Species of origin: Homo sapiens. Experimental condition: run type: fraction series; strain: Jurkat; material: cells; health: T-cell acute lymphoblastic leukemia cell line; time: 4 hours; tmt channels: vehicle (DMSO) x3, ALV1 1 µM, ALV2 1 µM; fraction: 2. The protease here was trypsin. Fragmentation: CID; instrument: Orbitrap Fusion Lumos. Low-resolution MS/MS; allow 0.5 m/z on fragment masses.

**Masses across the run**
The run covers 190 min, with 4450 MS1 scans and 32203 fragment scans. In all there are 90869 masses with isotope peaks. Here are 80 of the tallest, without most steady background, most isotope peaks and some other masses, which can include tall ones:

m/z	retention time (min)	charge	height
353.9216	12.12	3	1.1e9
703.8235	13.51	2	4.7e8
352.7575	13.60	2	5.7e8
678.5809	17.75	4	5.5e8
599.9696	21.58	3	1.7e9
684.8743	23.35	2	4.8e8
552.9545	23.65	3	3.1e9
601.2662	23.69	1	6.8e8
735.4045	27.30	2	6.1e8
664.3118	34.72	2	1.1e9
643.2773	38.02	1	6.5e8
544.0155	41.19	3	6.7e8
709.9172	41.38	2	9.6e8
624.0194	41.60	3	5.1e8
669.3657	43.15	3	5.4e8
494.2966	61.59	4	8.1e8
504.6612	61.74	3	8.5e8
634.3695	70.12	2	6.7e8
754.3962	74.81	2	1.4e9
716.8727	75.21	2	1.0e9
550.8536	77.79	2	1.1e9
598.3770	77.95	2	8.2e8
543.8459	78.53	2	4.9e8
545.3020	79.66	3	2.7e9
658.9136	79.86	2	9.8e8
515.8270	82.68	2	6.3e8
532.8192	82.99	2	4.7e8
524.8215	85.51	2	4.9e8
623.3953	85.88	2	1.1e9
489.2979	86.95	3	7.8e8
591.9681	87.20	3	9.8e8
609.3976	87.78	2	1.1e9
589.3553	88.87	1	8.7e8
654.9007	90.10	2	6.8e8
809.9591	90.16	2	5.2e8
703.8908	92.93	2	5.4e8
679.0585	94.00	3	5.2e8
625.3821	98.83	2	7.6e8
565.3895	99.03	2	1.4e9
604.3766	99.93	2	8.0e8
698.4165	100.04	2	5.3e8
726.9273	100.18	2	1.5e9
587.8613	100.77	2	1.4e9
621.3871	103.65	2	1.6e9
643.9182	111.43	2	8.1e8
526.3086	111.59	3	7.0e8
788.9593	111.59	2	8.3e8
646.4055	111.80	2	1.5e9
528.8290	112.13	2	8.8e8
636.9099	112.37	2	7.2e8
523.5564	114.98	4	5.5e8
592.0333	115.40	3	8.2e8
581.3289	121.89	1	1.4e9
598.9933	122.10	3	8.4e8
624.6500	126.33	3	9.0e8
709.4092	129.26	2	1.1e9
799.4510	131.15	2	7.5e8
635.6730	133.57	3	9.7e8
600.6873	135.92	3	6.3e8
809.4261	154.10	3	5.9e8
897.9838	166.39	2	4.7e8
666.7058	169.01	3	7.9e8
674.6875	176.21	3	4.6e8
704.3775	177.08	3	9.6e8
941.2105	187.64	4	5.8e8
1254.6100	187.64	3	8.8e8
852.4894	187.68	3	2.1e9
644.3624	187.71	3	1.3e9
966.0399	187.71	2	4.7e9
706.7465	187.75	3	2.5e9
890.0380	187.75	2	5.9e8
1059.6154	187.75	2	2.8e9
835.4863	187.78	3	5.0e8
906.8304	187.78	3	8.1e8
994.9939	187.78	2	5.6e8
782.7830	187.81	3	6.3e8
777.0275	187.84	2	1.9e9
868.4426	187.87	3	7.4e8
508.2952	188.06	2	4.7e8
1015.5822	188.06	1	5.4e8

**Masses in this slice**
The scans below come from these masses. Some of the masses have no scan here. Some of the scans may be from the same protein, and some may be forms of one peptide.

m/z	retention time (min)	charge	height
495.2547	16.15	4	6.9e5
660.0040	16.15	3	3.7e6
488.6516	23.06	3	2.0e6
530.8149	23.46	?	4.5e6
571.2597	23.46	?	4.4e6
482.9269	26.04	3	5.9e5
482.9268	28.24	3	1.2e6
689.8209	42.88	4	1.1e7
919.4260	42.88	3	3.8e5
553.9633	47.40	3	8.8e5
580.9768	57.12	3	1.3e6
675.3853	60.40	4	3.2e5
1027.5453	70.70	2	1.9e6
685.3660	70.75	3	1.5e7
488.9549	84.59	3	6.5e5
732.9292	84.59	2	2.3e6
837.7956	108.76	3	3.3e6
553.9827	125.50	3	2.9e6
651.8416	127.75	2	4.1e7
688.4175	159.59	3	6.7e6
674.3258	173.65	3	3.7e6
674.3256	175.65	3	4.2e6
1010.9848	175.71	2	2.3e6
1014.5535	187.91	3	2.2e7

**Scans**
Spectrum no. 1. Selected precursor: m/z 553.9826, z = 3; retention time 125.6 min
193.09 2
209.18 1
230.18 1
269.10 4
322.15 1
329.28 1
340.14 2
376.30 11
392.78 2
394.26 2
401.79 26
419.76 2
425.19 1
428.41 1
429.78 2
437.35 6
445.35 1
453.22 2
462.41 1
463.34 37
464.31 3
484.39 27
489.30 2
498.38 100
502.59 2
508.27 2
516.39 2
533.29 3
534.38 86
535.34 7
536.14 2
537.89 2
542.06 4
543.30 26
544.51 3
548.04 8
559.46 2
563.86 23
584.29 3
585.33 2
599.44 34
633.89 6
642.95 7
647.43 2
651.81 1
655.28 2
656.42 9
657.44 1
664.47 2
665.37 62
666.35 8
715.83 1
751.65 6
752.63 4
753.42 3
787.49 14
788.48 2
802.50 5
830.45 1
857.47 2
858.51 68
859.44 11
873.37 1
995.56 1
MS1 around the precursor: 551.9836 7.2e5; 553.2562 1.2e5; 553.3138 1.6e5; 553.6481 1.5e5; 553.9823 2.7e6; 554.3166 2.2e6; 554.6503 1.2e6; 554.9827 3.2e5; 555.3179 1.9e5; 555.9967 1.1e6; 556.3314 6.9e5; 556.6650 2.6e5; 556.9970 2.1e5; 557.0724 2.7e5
Peak assignments:
376.30 → y1
463.34 → y2
534.38 → y3
665.37 → y4
802.50 → y5
401.79 → y5^2+
437.35 → y6^2+
559.46 → y8^2+
543.30 → b3
656.42 → b4
787.49 → b5
858.51 → b6
429.78 → b6^2+
498.38 → b7^2+
563.86 → b8^2+
599.44 → b9^2+
642.95 → b10^2+
392.78 → y5-H2O^2+
633.89 → b10-H2O^2+
548.04 → prec-H2O^3+
464.31 → y2 isotope
535.34 → y3 isotope
657.44 → b4 isotope
788.48 → b5 isotope
859.44 → b6 isotope
Rank 1: [TMT6plex]-VVDLMAHMASK[TMT6plex] (near certain, 99%)
Protein: Glyceraldehyde-3-phosphate dehydrogenase (GAPDH, P04406)

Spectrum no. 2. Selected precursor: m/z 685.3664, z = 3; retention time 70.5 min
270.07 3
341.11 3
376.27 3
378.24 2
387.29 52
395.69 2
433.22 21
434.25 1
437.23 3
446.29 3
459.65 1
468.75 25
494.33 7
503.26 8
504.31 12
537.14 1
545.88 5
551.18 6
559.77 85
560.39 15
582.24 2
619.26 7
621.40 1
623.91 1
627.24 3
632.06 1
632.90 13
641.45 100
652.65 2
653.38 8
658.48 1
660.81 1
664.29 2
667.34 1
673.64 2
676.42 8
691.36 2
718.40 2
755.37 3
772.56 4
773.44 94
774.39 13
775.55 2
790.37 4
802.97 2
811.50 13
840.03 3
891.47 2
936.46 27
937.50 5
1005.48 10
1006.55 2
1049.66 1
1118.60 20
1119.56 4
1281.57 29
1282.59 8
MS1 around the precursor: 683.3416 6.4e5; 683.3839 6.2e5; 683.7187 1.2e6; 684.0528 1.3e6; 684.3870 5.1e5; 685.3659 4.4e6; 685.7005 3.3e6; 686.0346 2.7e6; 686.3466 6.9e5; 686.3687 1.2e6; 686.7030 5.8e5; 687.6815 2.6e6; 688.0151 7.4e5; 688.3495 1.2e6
Peak assignments:
376.27 → y1
433.22 → y2
504.31 → y3
619.26 → y4
676.42 → y5
773.44 → y6
387.29 → y6^2+
936.46 → y7
468.75 → y7^2+
582.24 → y9^2+
632.90 → y10^2+
790.37 → b6
891.47 → b7
1005.48 → b8
503.26 → b8^2+
1118.60 → b9
559.77 → b9^2+
1281.57 → b10
641.45 → b10^2+
811.50 → b14^2+
840.03 → b15^2+
755.37 → y6-H2O
494.33 → b8-H2O^2+
434.25 → y2 isotope
774.39 → y6 isotope
937.50 → y7 isotope
1006.55 → b8 isotope
1119.56 → b9 isotope
1282.59 → b10 isotope
Rank 1: [TMT6plex]-TSASDVTNIYPGDAGK[TMT6plex] (near certain, 99%)
Protein: Rab3 GTPase-activating protein catalytic subunit (RAB3GAP1, Q15042)

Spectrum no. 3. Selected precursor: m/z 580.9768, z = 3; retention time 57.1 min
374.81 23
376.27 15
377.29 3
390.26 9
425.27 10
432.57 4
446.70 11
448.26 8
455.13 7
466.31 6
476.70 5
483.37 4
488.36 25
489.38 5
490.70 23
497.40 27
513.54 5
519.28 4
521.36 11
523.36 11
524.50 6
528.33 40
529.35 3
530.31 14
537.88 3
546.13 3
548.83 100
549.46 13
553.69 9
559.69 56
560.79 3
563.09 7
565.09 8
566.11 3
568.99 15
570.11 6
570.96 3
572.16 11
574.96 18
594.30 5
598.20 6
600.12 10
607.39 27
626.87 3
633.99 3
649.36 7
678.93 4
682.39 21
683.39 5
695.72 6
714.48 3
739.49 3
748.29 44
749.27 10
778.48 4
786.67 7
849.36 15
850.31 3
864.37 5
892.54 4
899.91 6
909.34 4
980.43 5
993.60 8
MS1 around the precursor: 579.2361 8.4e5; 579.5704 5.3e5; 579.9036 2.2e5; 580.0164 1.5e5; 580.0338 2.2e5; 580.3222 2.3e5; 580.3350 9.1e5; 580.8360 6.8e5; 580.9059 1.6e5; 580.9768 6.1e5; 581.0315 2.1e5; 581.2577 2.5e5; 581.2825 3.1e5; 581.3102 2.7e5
Peak assignments:
748.29 → y6
374.81 → y6^2+
849.36 → y7
425.27 → y7^2+
530.31 → y9^2+
528.33 → b3
682.39 → b5
390.26 → b6^2+
892.54 → b7
446.70 → b7^2+
993.60 → b8
497.40 → b8^2+
521.36 → y9-H2O^2+
488.36 → b8-H2O^2+
607.39 → y11^2+ or b4-H2O
574.96 → prec-H2O^3+
529.35 → b3 isotope
683.39 → b5 isotope
749.27 → y6 isotope
850.31 → y7 isotope
Rank 1: [TMT6plex]-AQVPGPLTPEM[Oxidation]EAR (very likely, 90%)
Protein: tRNA endonuclease ANKZF1 (ANKZF1, Q9H8Y5)

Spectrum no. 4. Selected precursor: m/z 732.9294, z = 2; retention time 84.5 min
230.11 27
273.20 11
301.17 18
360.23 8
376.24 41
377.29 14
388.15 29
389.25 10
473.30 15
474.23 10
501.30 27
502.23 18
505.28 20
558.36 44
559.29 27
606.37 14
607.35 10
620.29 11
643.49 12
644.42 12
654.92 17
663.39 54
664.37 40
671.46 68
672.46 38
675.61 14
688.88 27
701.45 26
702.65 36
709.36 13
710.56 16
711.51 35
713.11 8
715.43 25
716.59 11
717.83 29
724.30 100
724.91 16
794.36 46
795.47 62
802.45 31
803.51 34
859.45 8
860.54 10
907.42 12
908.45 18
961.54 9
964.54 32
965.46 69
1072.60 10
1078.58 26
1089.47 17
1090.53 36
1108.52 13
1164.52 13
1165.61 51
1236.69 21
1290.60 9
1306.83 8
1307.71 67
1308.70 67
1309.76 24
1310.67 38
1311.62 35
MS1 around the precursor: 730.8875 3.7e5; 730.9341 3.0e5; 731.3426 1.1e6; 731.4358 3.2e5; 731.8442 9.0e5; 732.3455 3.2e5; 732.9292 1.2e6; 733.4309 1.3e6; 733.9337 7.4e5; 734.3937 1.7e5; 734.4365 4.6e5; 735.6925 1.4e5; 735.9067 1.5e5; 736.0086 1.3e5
Peak assignments:
376.24 → y1
505.28 → y2
606.37 → y3
663.39 → y4
794.36 → y5
907.42 → y6
964.54 → y7
1164.52 → y9
301.17 → b1
388.15 → b2
501.30 → b3
558.36 → b4
671.46 → b5
802.45 → b6
859.45 → b7
1089.47 → b9
273.20 → a1
360.23 → a2
473.30 → a3
724.30 → prec-H2O^2+
377.29 → y1 isotope
389.25 → b2 isotope
672.46 → b5 isotope
Rank 1: [TMT6plex]-ASLGIMGTEK[TMT6plex] (near certain, 99%)
Protein: Bifunctional 3'-5' exonuclease/ATP-dependent helicase WRN (WRN, Q14191)

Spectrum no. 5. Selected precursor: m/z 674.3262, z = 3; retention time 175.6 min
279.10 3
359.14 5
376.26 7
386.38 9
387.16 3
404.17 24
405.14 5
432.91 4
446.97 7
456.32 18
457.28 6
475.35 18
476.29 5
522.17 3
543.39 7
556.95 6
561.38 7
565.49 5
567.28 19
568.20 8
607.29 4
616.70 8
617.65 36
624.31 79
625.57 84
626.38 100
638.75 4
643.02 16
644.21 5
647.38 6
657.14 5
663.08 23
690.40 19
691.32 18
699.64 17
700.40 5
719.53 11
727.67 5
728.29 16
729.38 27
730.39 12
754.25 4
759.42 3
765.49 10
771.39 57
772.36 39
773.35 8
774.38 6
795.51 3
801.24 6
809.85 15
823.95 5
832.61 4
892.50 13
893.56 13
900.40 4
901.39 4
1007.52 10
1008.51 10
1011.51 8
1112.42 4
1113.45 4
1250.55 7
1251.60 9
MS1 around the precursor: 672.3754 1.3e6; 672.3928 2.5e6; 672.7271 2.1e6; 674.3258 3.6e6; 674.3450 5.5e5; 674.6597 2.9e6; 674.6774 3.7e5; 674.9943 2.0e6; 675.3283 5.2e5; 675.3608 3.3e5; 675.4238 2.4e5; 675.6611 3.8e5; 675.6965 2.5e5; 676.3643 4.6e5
Peak assignments:
404.17 → y3
567.28 → y4
624.31 → y5
771.39 → y6
386.38 → y6^2+
900.40 → y7
456.32 → b2
543.39 → b3
729.38 → b4
892.50 → b5
1007.52 → b6
561.38 → b7^2+
1250.55 → b8
625.57 → b8^2+
699.64 → b9^2+
728.29 → b10^2+
809.85 → b11^2+
607.29 → y5-NH3
754.25 → y6-NH3
1112.42 → y9-NH3
616.70 → b8-H2O^2+
690.40 → b9-H2O^2+
405.14 → y3 isotope
457.28 → b2 isotope
568.20 → y4 isotope
730.39 → b4 isotope
Rank 1: [TMT6plex]-LISWYDNEFGYS[Formyl]NR (very likely, 85%)
Protein: Glyceraldehyde-3-phosphate dehydrogenase (GAPDH, P04406)

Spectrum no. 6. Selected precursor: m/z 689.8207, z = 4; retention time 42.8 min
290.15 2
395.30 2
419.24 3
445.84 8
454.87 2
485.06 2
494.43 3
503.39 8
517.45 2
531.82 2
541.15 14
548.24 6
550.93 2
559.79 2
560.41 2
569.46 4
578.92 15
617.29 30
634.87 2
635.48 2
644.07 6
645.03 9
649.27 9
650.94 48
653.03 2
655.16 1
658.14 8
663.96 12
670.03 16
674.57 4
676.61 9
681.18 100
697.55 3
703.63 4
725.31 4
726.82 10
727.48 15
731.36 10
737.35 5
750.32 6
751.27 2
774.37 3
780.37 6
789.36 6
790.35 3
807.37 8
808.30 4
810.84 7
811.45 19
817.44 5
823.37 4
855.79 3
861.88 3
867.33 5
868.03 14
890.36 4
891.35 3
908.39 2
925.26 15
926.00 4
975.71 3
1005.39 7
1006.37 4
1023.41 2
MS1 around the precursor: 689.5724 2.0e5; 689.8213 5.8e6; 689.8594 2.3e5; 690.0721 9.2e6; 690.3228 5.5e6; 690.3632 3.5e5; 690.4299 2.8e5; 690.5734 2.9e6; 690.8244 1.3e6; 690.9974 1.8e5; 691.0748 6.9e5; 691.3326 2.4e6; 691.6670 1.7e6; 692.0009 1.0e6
Peak assignments:
290.15 → y2
419.24 → y3
548.24 → y4
649.27 → y5
750.32 → y6
807.37 → y7
908.39 → y8
1023.41 → y9
653.03 → y12^2+
726.82 → b11^2+
810.84 → b13^2+
541.15 → b13^3+
578.92 → b14^3+
925.26 → b15^2+
617.29 → b15^3+
975.71 → b16^2+
650.94 → b16^3+
670.03 → b17^3+
789.36 → y7-H2O
890.36 → y8-H2O
1005.39 → y9-H2O
751.27 → y6 isotope
808.30 → y7 isotope
Rank 1: [TMT6plex]-DNGEFSHHDLAPALDTGTTEEDR (near certain, 99%)
Protein: Nuclear pore complex protein Nup107 (NUP107, P57740)

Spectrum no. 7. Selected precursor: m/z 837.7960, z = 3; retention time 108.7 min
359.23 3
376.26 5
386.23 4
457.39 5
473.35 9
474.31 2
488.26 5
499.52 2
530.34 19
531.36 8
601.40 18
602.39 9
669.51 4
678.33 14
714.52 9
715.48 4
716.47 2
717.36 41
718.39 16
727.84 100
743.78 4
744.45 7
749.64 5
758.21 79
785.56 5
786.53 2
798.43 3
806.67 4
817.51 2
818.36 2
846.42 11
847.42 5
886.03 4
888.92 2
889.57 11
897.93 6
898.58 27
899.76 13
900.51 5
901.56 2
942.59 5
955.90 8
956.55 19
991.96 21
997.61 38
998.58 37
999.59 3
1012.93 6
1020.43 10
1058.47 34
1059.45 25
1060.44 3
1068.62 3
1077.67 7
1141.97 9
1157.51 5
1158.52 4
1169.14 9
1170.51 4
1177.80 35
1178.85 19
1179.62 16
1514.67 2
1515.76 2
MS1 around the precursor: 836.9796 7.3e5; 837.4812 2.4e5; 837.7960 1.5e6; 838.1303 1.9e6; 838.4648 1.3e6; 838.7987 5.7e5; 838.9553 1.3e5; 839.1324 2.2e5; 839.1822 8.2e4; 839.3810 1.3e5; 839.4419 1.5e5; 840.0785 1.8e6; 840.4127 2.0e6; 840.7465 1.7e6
Peak assignments:
376.26 → y1
473.35 → y2
530.34 → y3
601.40 → y4
714.52 → y5
997.61 → y7
499.52 → y7^2+
678.33 → y8^2+
727.84 → y9^2+
488.26 → b2
717.36 → b4
846.42 → b5
1058.47 → b7
1157.51 → b8
1514.67 → b9
758.21 → b9^2+
806.67 → b10^2+
991.96 → b13^2+
1020.43 → b14^2+
818.36 → a5
955.90 → y13^2+ or b12^2+
474.31 → y2 isotope
531.36 → y3 isotope
715.48 → y5 isotope
718.39 → b4 isotope
847.42 → b5 isotope
1059.45 → b7 isotope
1158.52 → b8 isotope
1515.76 → b9 isotope
Rank 1: [TMT6plex]-EENDEPDVK[TMT6plex]PWLAGPK[TMT6plex] (near certain, 99%)
Protein: DNA-directed RNA polymerase III subunit RPC4 (POLR3D, P05423)

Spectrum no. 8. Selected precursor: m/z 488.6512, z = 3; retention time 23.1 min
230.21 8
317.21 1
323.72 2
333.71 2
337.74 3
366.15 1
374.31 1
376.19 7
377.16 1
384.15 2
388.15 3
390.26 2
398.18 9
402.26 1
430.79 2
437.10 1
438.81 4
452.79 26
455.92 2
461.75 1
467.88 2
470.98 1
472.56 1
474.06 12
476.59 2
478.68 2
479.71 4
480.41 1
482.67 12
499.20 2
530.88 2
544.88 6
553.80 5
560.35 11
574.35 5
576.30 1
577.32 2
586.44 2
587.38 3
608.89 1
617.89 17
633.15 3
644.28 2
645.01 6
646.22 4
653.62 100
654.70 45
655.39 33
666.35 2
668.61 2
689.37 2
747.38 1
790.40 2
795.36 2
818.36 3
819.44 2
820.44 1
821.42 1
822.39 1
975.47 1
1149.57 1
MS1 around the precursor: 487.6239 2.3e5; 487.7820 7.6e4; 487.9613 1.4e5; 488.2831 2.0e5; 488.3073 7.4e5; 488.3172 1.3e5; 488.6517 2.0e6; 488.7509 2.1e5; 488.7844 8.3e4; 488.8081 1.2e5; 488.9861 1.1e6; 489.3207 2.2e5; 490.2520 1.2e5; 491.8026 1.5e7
Peak assignments:
376.19 → y1
560.35 → y3
689.37 → y4
790.40 → y5
574.35 → y6^2+
337.74 → b2^2+
388.15 → b3^2+
452.79 → b4^2+
544.88 → b6^2+
482.67 → prec-H2O^3+
377.16 → y1 isotope
Rank 1: [TMT6plex]-SK[TMT6plex]TEALK[TMT6plex] (near certain, 99%)
Protein: Coatomer subunit beta (COPB1, P53618)

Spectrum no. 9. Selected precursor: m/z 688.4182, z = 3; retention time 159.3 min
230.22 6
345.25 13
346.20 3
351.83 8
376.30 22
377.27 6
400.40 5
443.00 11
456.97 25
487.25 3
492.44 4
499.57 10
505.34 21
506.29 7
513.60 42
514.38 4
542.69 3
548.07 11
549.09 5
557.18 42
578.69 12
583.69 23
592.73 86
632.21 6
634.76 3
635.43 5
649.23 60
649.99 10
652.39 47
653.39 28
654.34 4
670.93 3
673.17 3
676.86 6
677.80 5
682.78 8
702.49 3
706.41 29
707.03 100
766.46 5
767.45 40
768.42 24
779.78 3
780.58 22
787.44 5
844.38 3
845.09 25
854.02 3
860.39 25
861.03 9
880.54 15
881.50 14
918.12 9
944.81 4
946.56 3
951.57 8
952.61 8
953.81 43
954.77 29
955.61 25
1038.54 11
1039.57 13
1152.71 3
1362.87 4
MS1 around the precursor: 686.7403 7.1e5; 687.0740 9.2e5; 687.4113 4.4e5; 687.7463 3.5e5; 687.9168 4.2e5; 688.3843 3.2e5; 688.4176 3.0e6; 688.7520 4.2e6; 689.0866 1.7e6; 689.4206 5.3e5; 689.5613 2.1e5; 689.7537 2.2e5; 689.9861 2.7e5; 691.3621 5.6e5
Peak assignments:
376.30 → y1
505.34 → y2
652.39 → y3
767.45 → y4
880.54 → y5
951.57 → y6
1038.54 → y7
860.39 → y11^2+
345.25 → b1
702.49 → b2
351.83 → b2^2+
400.40 → b3^2+
456.97 → b4^2+
513.60 → b5^2+
557.18 → b6^2+
592.73 → b7^2+
649.23 → b8^2+
706.41 → b9^2+
844.38 → b11^2+
487.25 → y2-H2O
635.43 → y3-NH3
548.07 → b6-H2O^2+
682.78 → prec-H2O^3+
377.27 → y1 isotope
506.29 → y2 isotope
768.42 → y4 isotope
Rank 1: [TMT6plex]-DK[TMT6plex]PLLSALDFEK[TMT6plex] (near certain, 99%)
Protein: tRNA endonuclease ANKZF1 (ANKZF1, Q9H8Y5)

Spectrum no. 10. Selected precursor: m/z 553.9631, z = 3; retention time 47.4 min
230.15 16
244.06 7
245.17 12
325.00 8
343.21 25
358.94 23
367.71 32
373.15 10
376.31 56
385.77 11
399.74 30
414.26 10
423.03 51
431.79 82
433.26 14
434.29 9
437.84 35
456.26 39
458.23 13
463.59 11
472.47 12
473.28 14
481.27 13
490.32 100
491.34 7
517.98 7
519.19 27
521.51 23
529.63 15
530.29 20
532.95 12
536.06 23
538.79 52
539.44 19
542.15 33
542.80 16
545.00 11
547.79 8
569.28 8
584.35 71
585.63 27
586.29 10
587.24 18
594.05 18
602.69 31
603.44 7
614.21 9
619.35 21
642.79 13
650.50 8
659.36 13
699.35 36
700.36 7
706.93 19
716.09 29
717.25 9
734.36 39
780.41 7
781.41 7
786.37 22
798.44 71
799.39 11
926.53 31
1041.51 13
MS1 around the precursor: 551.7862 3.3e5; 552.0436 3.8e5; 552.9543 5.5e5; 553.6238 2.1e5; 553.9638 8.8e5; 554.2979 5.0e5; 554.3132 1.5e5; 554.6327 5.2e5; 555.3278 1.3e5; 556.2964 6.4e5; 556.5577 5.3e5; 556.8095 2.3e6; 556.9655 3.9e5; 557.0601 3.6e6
Peak assignments:
376.31 → y1
490.32 → y2
619.35 → y3
734.36 → y4
367.71 → y4^2+
431.79 → y5^2+
481.27 → y6^2+
538.79 → y7^2+
602.69 → y8^2+
659.36 → y9^2+
716.09 → y10^2+
230.15 → b2
343.21 → b3
456.26 → b4
584.35 → b5
699.35 → b6
798.44 → b7
399.74 → b7^2+
926.53 → b8
1041.51 → b9
521.51 → b9^2+
642.79 → b11^2+
473.28 → y2-NH3
650.50 → y9-H2O^2+
706.93 → y10-H2O^2+
491.34 → y2 isotope
700.36 → b6 isotope
799.39 → b7 isotope
Rank 1: TQLLQDVQDENK[TMT6plex] (near certain, 99%)
Protein: Kinectin (KTN1, Q86UP2)

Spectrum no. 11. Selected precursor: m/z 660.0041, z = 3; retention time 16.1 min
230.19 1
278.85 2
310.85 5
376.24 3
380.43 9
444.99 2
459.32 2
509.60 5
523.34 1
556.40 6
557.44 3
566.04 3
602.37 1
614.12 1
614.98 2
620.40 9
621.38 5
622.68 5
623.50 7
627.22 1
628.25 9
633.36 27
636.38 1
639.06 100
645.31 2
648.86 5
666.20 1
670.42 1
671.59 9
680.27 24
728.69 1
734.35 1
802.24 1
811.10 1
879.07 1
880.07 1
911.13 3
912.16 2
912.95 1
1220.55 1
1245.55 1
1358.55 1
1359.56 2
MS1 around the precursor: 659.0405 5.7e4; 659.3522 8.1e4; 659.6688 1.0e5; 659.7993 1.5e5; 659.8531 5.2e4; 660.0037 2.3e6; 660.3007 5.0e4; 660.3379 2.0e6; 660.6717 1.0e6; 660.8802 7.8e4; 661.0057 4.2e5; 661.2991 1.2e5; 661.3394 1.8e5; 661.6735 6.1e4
Peak assignments:
376.24 → y1
620.40 → y3
310.85 → y3^2+
380.43 → b4^2+
444.99 → b5^2+
509.60 → b6^2+
566.04 → b7^2+
622.68 → b8^2+
680.27 → b9^2+
621.38 → y3 isotope
Rank 1: [TMT6plex]-EREDEELNNPM[Oxidation]K[TMT6plex] (near certain, 99%)
Protein: Splicing factor YJU2 (YJU2, Q9BW85)

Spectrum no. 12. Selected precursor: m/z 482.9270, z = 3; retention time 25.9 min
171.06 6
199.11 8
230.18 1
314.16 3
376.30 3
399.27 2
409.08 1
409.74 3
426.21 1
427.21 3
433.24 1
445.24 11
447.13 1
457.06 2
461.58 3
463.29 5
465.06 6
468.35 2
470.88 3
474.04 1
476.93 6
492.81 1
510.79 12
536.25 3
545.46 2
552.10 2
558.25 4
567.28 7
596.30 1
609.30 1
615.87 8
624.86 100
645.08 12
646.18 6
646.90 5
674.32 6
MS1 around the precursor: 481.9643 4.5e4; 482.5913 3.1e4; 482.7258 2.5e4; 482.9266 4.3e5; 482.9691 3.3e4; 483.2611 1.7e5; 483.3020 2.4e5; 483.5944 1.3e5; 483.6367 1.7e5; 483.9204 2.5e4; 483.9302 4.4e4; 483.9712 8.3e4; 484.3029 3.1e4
Compared with scan 1, this peptide measures about 213.17 Da lighter. Shared peaks include that scan's y1 and y2. Moved by the same mass, divided by the ion's charge: scan 1's b10^2+ to 536.25.
Peak assignments:
376.30 → y1
463.29 → y2
409.74 → y5^2+
510.79 → y7^2+
567.28 → y8^2+
624.86 → y9^2+
674.32 → y10^2+
199.11 → b2
314.16 → b3
427.21 → b4
558.25 → b5
536.25 → b10^2+
615.87 → y9-H2O^2+
171.06 → a2
445.24 → y6^2+ or y2-H2O
Rank 1: VVDLMAHM[Oxidation]ASK[TMT6plex] (near certain, 98%)
Protein: Glyceraldehyde-3-phosphate dehydrogenase (GAPDH, P04406)

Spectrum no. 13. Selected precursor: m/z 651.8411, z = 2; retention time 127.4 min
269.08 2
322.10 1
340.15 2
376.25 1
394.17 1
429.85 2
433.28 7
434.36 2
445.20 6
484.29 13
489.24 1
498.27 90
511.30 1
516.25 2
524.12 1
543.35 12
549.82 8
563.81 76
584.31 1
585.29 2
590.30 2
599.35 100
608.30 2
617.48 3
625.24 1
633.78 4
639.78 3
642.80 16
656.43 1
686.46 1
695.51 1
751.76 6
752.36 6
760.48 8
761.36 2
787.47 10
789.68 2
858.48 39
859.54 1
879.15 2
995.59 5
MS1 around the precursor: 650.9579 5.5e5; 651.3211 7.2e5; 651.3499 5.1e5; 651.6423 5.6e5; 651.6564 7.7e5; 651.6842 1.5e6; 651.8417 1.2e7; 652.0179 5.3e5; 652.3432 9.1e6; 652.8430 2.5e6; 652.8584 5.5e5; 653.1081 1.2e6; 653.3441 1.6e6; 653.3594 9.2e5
Compared with scan 1, this peptide measures about 357.26 Da lighter. Recurring here: scan 1's b3, b5, b6, b8^2+ and b9^2+. Moved by the same mass: that scan's y5 to 445.20 (y4 here).
Peak assignments:
445.20 → y4
516.25 → y5
760.48 → y7
543.35 → b3
787.47 → b5
858.48 → b6
995.59 → b7
563.81 → b8^2+
599.35 → b9^2+
498.27 → b7^2+ or y5-H2O
642.80 → prec-H2O^2+
761.36 → y7 isotope
859.54 → b6 isotope
Rank 1: [TMT6plex]-VVDLMAHMAS (near certain, 99%)
Protein: Glyceraldehyde-3-phosphate dehydrogenase (GAPDH, P04406)

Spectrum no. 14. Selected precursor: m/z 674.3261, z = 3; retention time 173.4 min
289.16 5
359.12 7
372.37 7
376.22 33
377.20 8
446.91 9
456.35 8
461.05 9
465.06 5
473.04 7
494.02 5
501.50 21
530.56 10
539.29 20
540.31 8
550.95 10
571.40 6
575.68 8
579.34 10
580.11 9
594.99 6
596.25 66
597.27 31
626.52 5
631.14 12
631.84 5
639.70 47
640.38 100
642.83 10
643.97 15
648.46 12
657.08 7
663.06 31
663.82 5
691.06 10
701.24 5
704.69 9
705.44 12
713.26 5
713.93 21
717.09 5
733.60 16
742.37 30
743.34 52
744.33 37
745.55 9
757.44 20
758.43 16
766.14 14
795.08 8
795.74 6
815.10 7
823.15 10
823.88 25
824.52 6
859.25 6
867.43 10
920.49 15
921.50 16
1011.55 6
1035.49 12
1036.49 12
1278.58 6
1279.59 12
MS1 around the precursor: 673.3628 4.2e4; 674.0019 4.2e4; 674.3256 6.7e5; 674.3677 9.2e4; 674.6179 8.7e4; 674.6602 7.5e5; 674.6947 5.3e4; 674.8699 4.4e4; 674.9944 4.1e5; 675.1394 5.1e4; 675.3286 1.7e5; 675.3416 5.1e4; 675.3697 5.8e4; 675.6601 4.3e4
Peak assignments:
289.16 → y2
376.22 → y3
539.29 → y4
596.25 → y5
743.34 → y6
372.37 → y6^2+
456.35 → b2
571.40 → b3
757.44 → b4
920.49 → b5
1035.49 → b6
1278.58 → b8
639.70 → b8^2+
713.26 → b9^2+
823.88 → b11^2+
359.12 → y3-NH3
579.34 → y5-NH3
377.20 → y3 isotope
540.31 → y4 isotope
597.27 → y5 isotope
Rank 1: [TMT6plex]-LIS[Formyl]WYDNEFGYSNR (very likely, 90%)
Protein: Glyceraldehyde-3-phosphate dehydrogenase (GAPDH, P04406)

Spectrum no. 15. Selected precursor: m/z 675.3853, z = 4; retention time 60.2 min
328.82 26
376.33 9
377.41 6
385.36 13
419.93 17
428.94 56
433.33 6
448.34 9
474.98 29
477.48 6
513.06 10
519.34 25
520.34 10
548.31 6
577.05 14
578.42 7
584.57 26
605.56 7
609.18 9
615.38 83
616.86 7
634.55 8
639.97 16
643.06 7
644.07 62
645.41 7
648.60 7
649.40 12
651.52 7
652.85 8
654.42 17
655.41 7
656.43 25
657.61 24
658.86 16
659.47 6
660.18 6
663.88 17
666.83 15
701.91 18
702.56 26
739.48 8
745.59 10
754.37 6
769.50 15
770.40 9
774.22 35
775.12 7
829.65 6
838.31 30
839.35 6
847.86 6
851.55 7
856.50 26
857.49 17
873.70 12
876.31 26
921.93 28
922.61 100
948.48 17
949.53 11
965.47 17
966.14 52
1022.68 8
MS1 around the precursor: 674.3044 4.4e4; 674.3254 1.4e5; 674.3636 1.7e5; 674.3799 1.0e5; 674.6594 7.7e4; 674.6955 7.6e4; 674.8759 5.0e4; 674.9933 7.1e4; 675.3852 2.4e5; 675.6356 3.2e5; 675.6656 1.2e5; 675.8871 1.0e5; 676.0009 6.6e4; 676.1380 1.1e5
Peak assignments:
754.37 → y8
851.55 → y9
948.48 → y10
474.98 → y10^2+
701.91 → y12^2+
745.59 → y13^2+
774.22 → y14^2+
838.31 → y15^2+
873.70 → y16^2+
921.93 → y17^2+
615.38 → y17^3+
965.47 → y18^2+
644.07 → y18^3+
448.34 → b2
519.34 → b3
656.43 → b4
328.82 → b4^2+
769.50 → b5
385.36 → b5^2+
856.50 → b6
428.94 → b6^2+
477.48 → b7^2+
513.06 → b8^2+
605.56 → b10^2+
876.31 → b13^2+
639.97 → b11-H2O^2+
520.34 → b3 isotope
770.40 → b5 isotope
857.49 → b6 isotope
949.53 → y10 isotope
Rank 1: [TMT6plex]-FAAHISPAQGSPK[TMT6plex]PPPAASPGVR (near certain, 99%)
Protein: Transcription factor EB (TFEB, P19484)

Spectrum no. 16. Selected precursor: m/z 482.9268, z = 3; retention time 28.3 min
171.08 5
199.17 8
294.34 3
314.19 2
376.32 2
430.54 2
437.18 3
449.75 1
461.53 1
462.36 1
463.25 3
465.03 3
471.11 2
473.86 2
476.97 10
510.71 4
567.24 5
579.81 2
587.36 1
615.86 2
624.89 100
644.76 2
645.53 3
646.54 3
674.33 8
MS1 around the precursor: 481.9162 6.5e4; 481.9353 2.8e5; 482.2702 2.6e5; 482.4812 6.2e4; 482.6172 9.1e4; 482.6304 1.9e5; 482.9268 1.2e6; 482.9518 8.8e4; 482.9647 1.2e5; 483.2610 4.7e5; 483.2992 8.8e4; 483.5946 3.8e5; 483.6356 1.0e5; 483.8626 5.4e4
Same precursor as scan 12, but 2 min later. A modification may sit on another residue here, which would move the fragments between the two sites. Recurring here: that scan's b2, b3, y1, y2, y7^2+, y8^2+, y9^2+ and y10^2+.
Peak assignments:
376.32 → y1
463.25 → y2
437.18 → y6^2+
510.71 → y7^2+
567.24 → y8^2+
624.89 → y9^2+
674.33 → y10^2+
199.17 → b2
314.19 → b3
615.86 → y9-H2O^2+
171.08 → a2
476.97 → prec-H2O^3+
Rank 1: VVDLM[Oxidation]AHMASK[TMT6plex] (very likely, 90%); else VVDLMAHM[Oxidation]ASK[TMT6plex] (long shot, 10%)
Localization is not certain.
Protein: Glyceraldehyde-3-phosphate dehydrogenase (GAPDH, P04406)

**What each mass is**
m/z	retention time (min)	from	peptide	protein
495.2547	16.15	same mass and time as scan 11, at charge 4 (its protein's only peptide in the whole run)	[TMT6plex]-EREDEELNNPM[Oxidation]K[TMT6plex]	YJU2 (rests on one peptide)
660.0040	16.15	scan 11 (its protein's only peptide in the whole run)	[TMT6plex]-EREDEELNNPM[Oxidation]K[TMT6plex]	YJU2 (rests on one peptide)
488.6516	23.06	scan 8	[TMT6plex]-SK[TMT6plex]TEALK[TMT6plex]	COPB1
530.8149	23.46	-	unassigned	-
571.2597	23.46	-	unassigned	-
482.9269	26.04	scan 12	VVDLMAHM[Oxidation]ASK[TMT6plex]	GAPDH
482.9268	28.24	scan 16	VVDLM[Oxidation]AHMASK[TMT6plex] (site uncertain)	GAPDH
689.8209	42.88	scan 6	[TMT6plex]-DNGEFSHHDLAPALDTGTTEEDR	NUP107
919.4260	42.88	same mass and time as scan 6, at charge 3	[TMT6plex]-DNGEFSHHDLAPALDTGTTEEDR	NUP107
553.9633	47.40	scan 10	TQLLQDVQDENK[TMT6plex]	KTN1
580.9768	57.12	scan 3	[TMT6plex]-AQVPGPLTPEM[Oxidation]EAR	ANKZF1
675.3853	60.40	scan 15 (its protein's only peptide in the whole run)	[TMT6plex]-FAAHISPAQGSPK[TMT6plex]PPPAASPGVR	TFEB (rests on one peptide)
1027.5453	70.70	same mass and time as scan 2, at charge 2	[TMT6plex]-TSASDVTNIYPGDAGK[TMT6plex]	RAB3GAP1
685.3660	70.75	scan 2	[TMT6plex]-TSASDVTNIYPGDAGK[TMT6plex]	RAB3GAP1
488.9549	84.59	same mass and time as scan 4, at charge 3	[TMT6plex]-ASLGIMGTEK[TMT6plex]	WRN
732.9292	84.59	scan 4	[TMT6plex]-ASLGIMGTEK[TMT6plex]	WRN
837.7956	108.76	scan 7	[TMT6plex]-EENDEPDVK[TMT6plex]PWLAGPK[TMT6plex]	POLR3D
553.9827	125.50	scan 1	[TMT6plex]-VVDLMAHMASK[TMT6plex]	GAPDH
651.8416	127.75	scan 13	[TMT6plex]-VVDLMAHMAS	GAPDH
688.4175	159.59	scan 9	[TMT6plex]-DK[TMT6plex]PLLSALDFEK[TMT6plex]	ANKZF1
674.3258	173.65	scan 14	[TMT6plex]-LIS[Formyl]WYDNEFGYSNR	GAPDH
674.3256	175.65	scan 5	[TMT6plex]-LISWYDNEFGYS[Formyl]NR	GAPDH
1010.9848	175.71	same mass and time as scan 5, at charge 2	[TMT6plex]-LISWYDNEFGYS[Formyl]NR	GAPDH
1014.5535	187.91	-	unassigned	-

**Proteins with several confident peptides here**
- Scans 1, 5, 12, 13, 14 and 16: 3 peptides of Glyceraldehyde-3-phosphate dehydrogenase (GAPDH, P04406). These scans cover residues 310-334 of its 335 residues.
- Scans 3 and 9: 2 peptides of tRNA endonuclease ANKZF1 (ANKZF1, Q9H8Y5). These scans cover residues 106-117 and 600-613 of its 726 residues.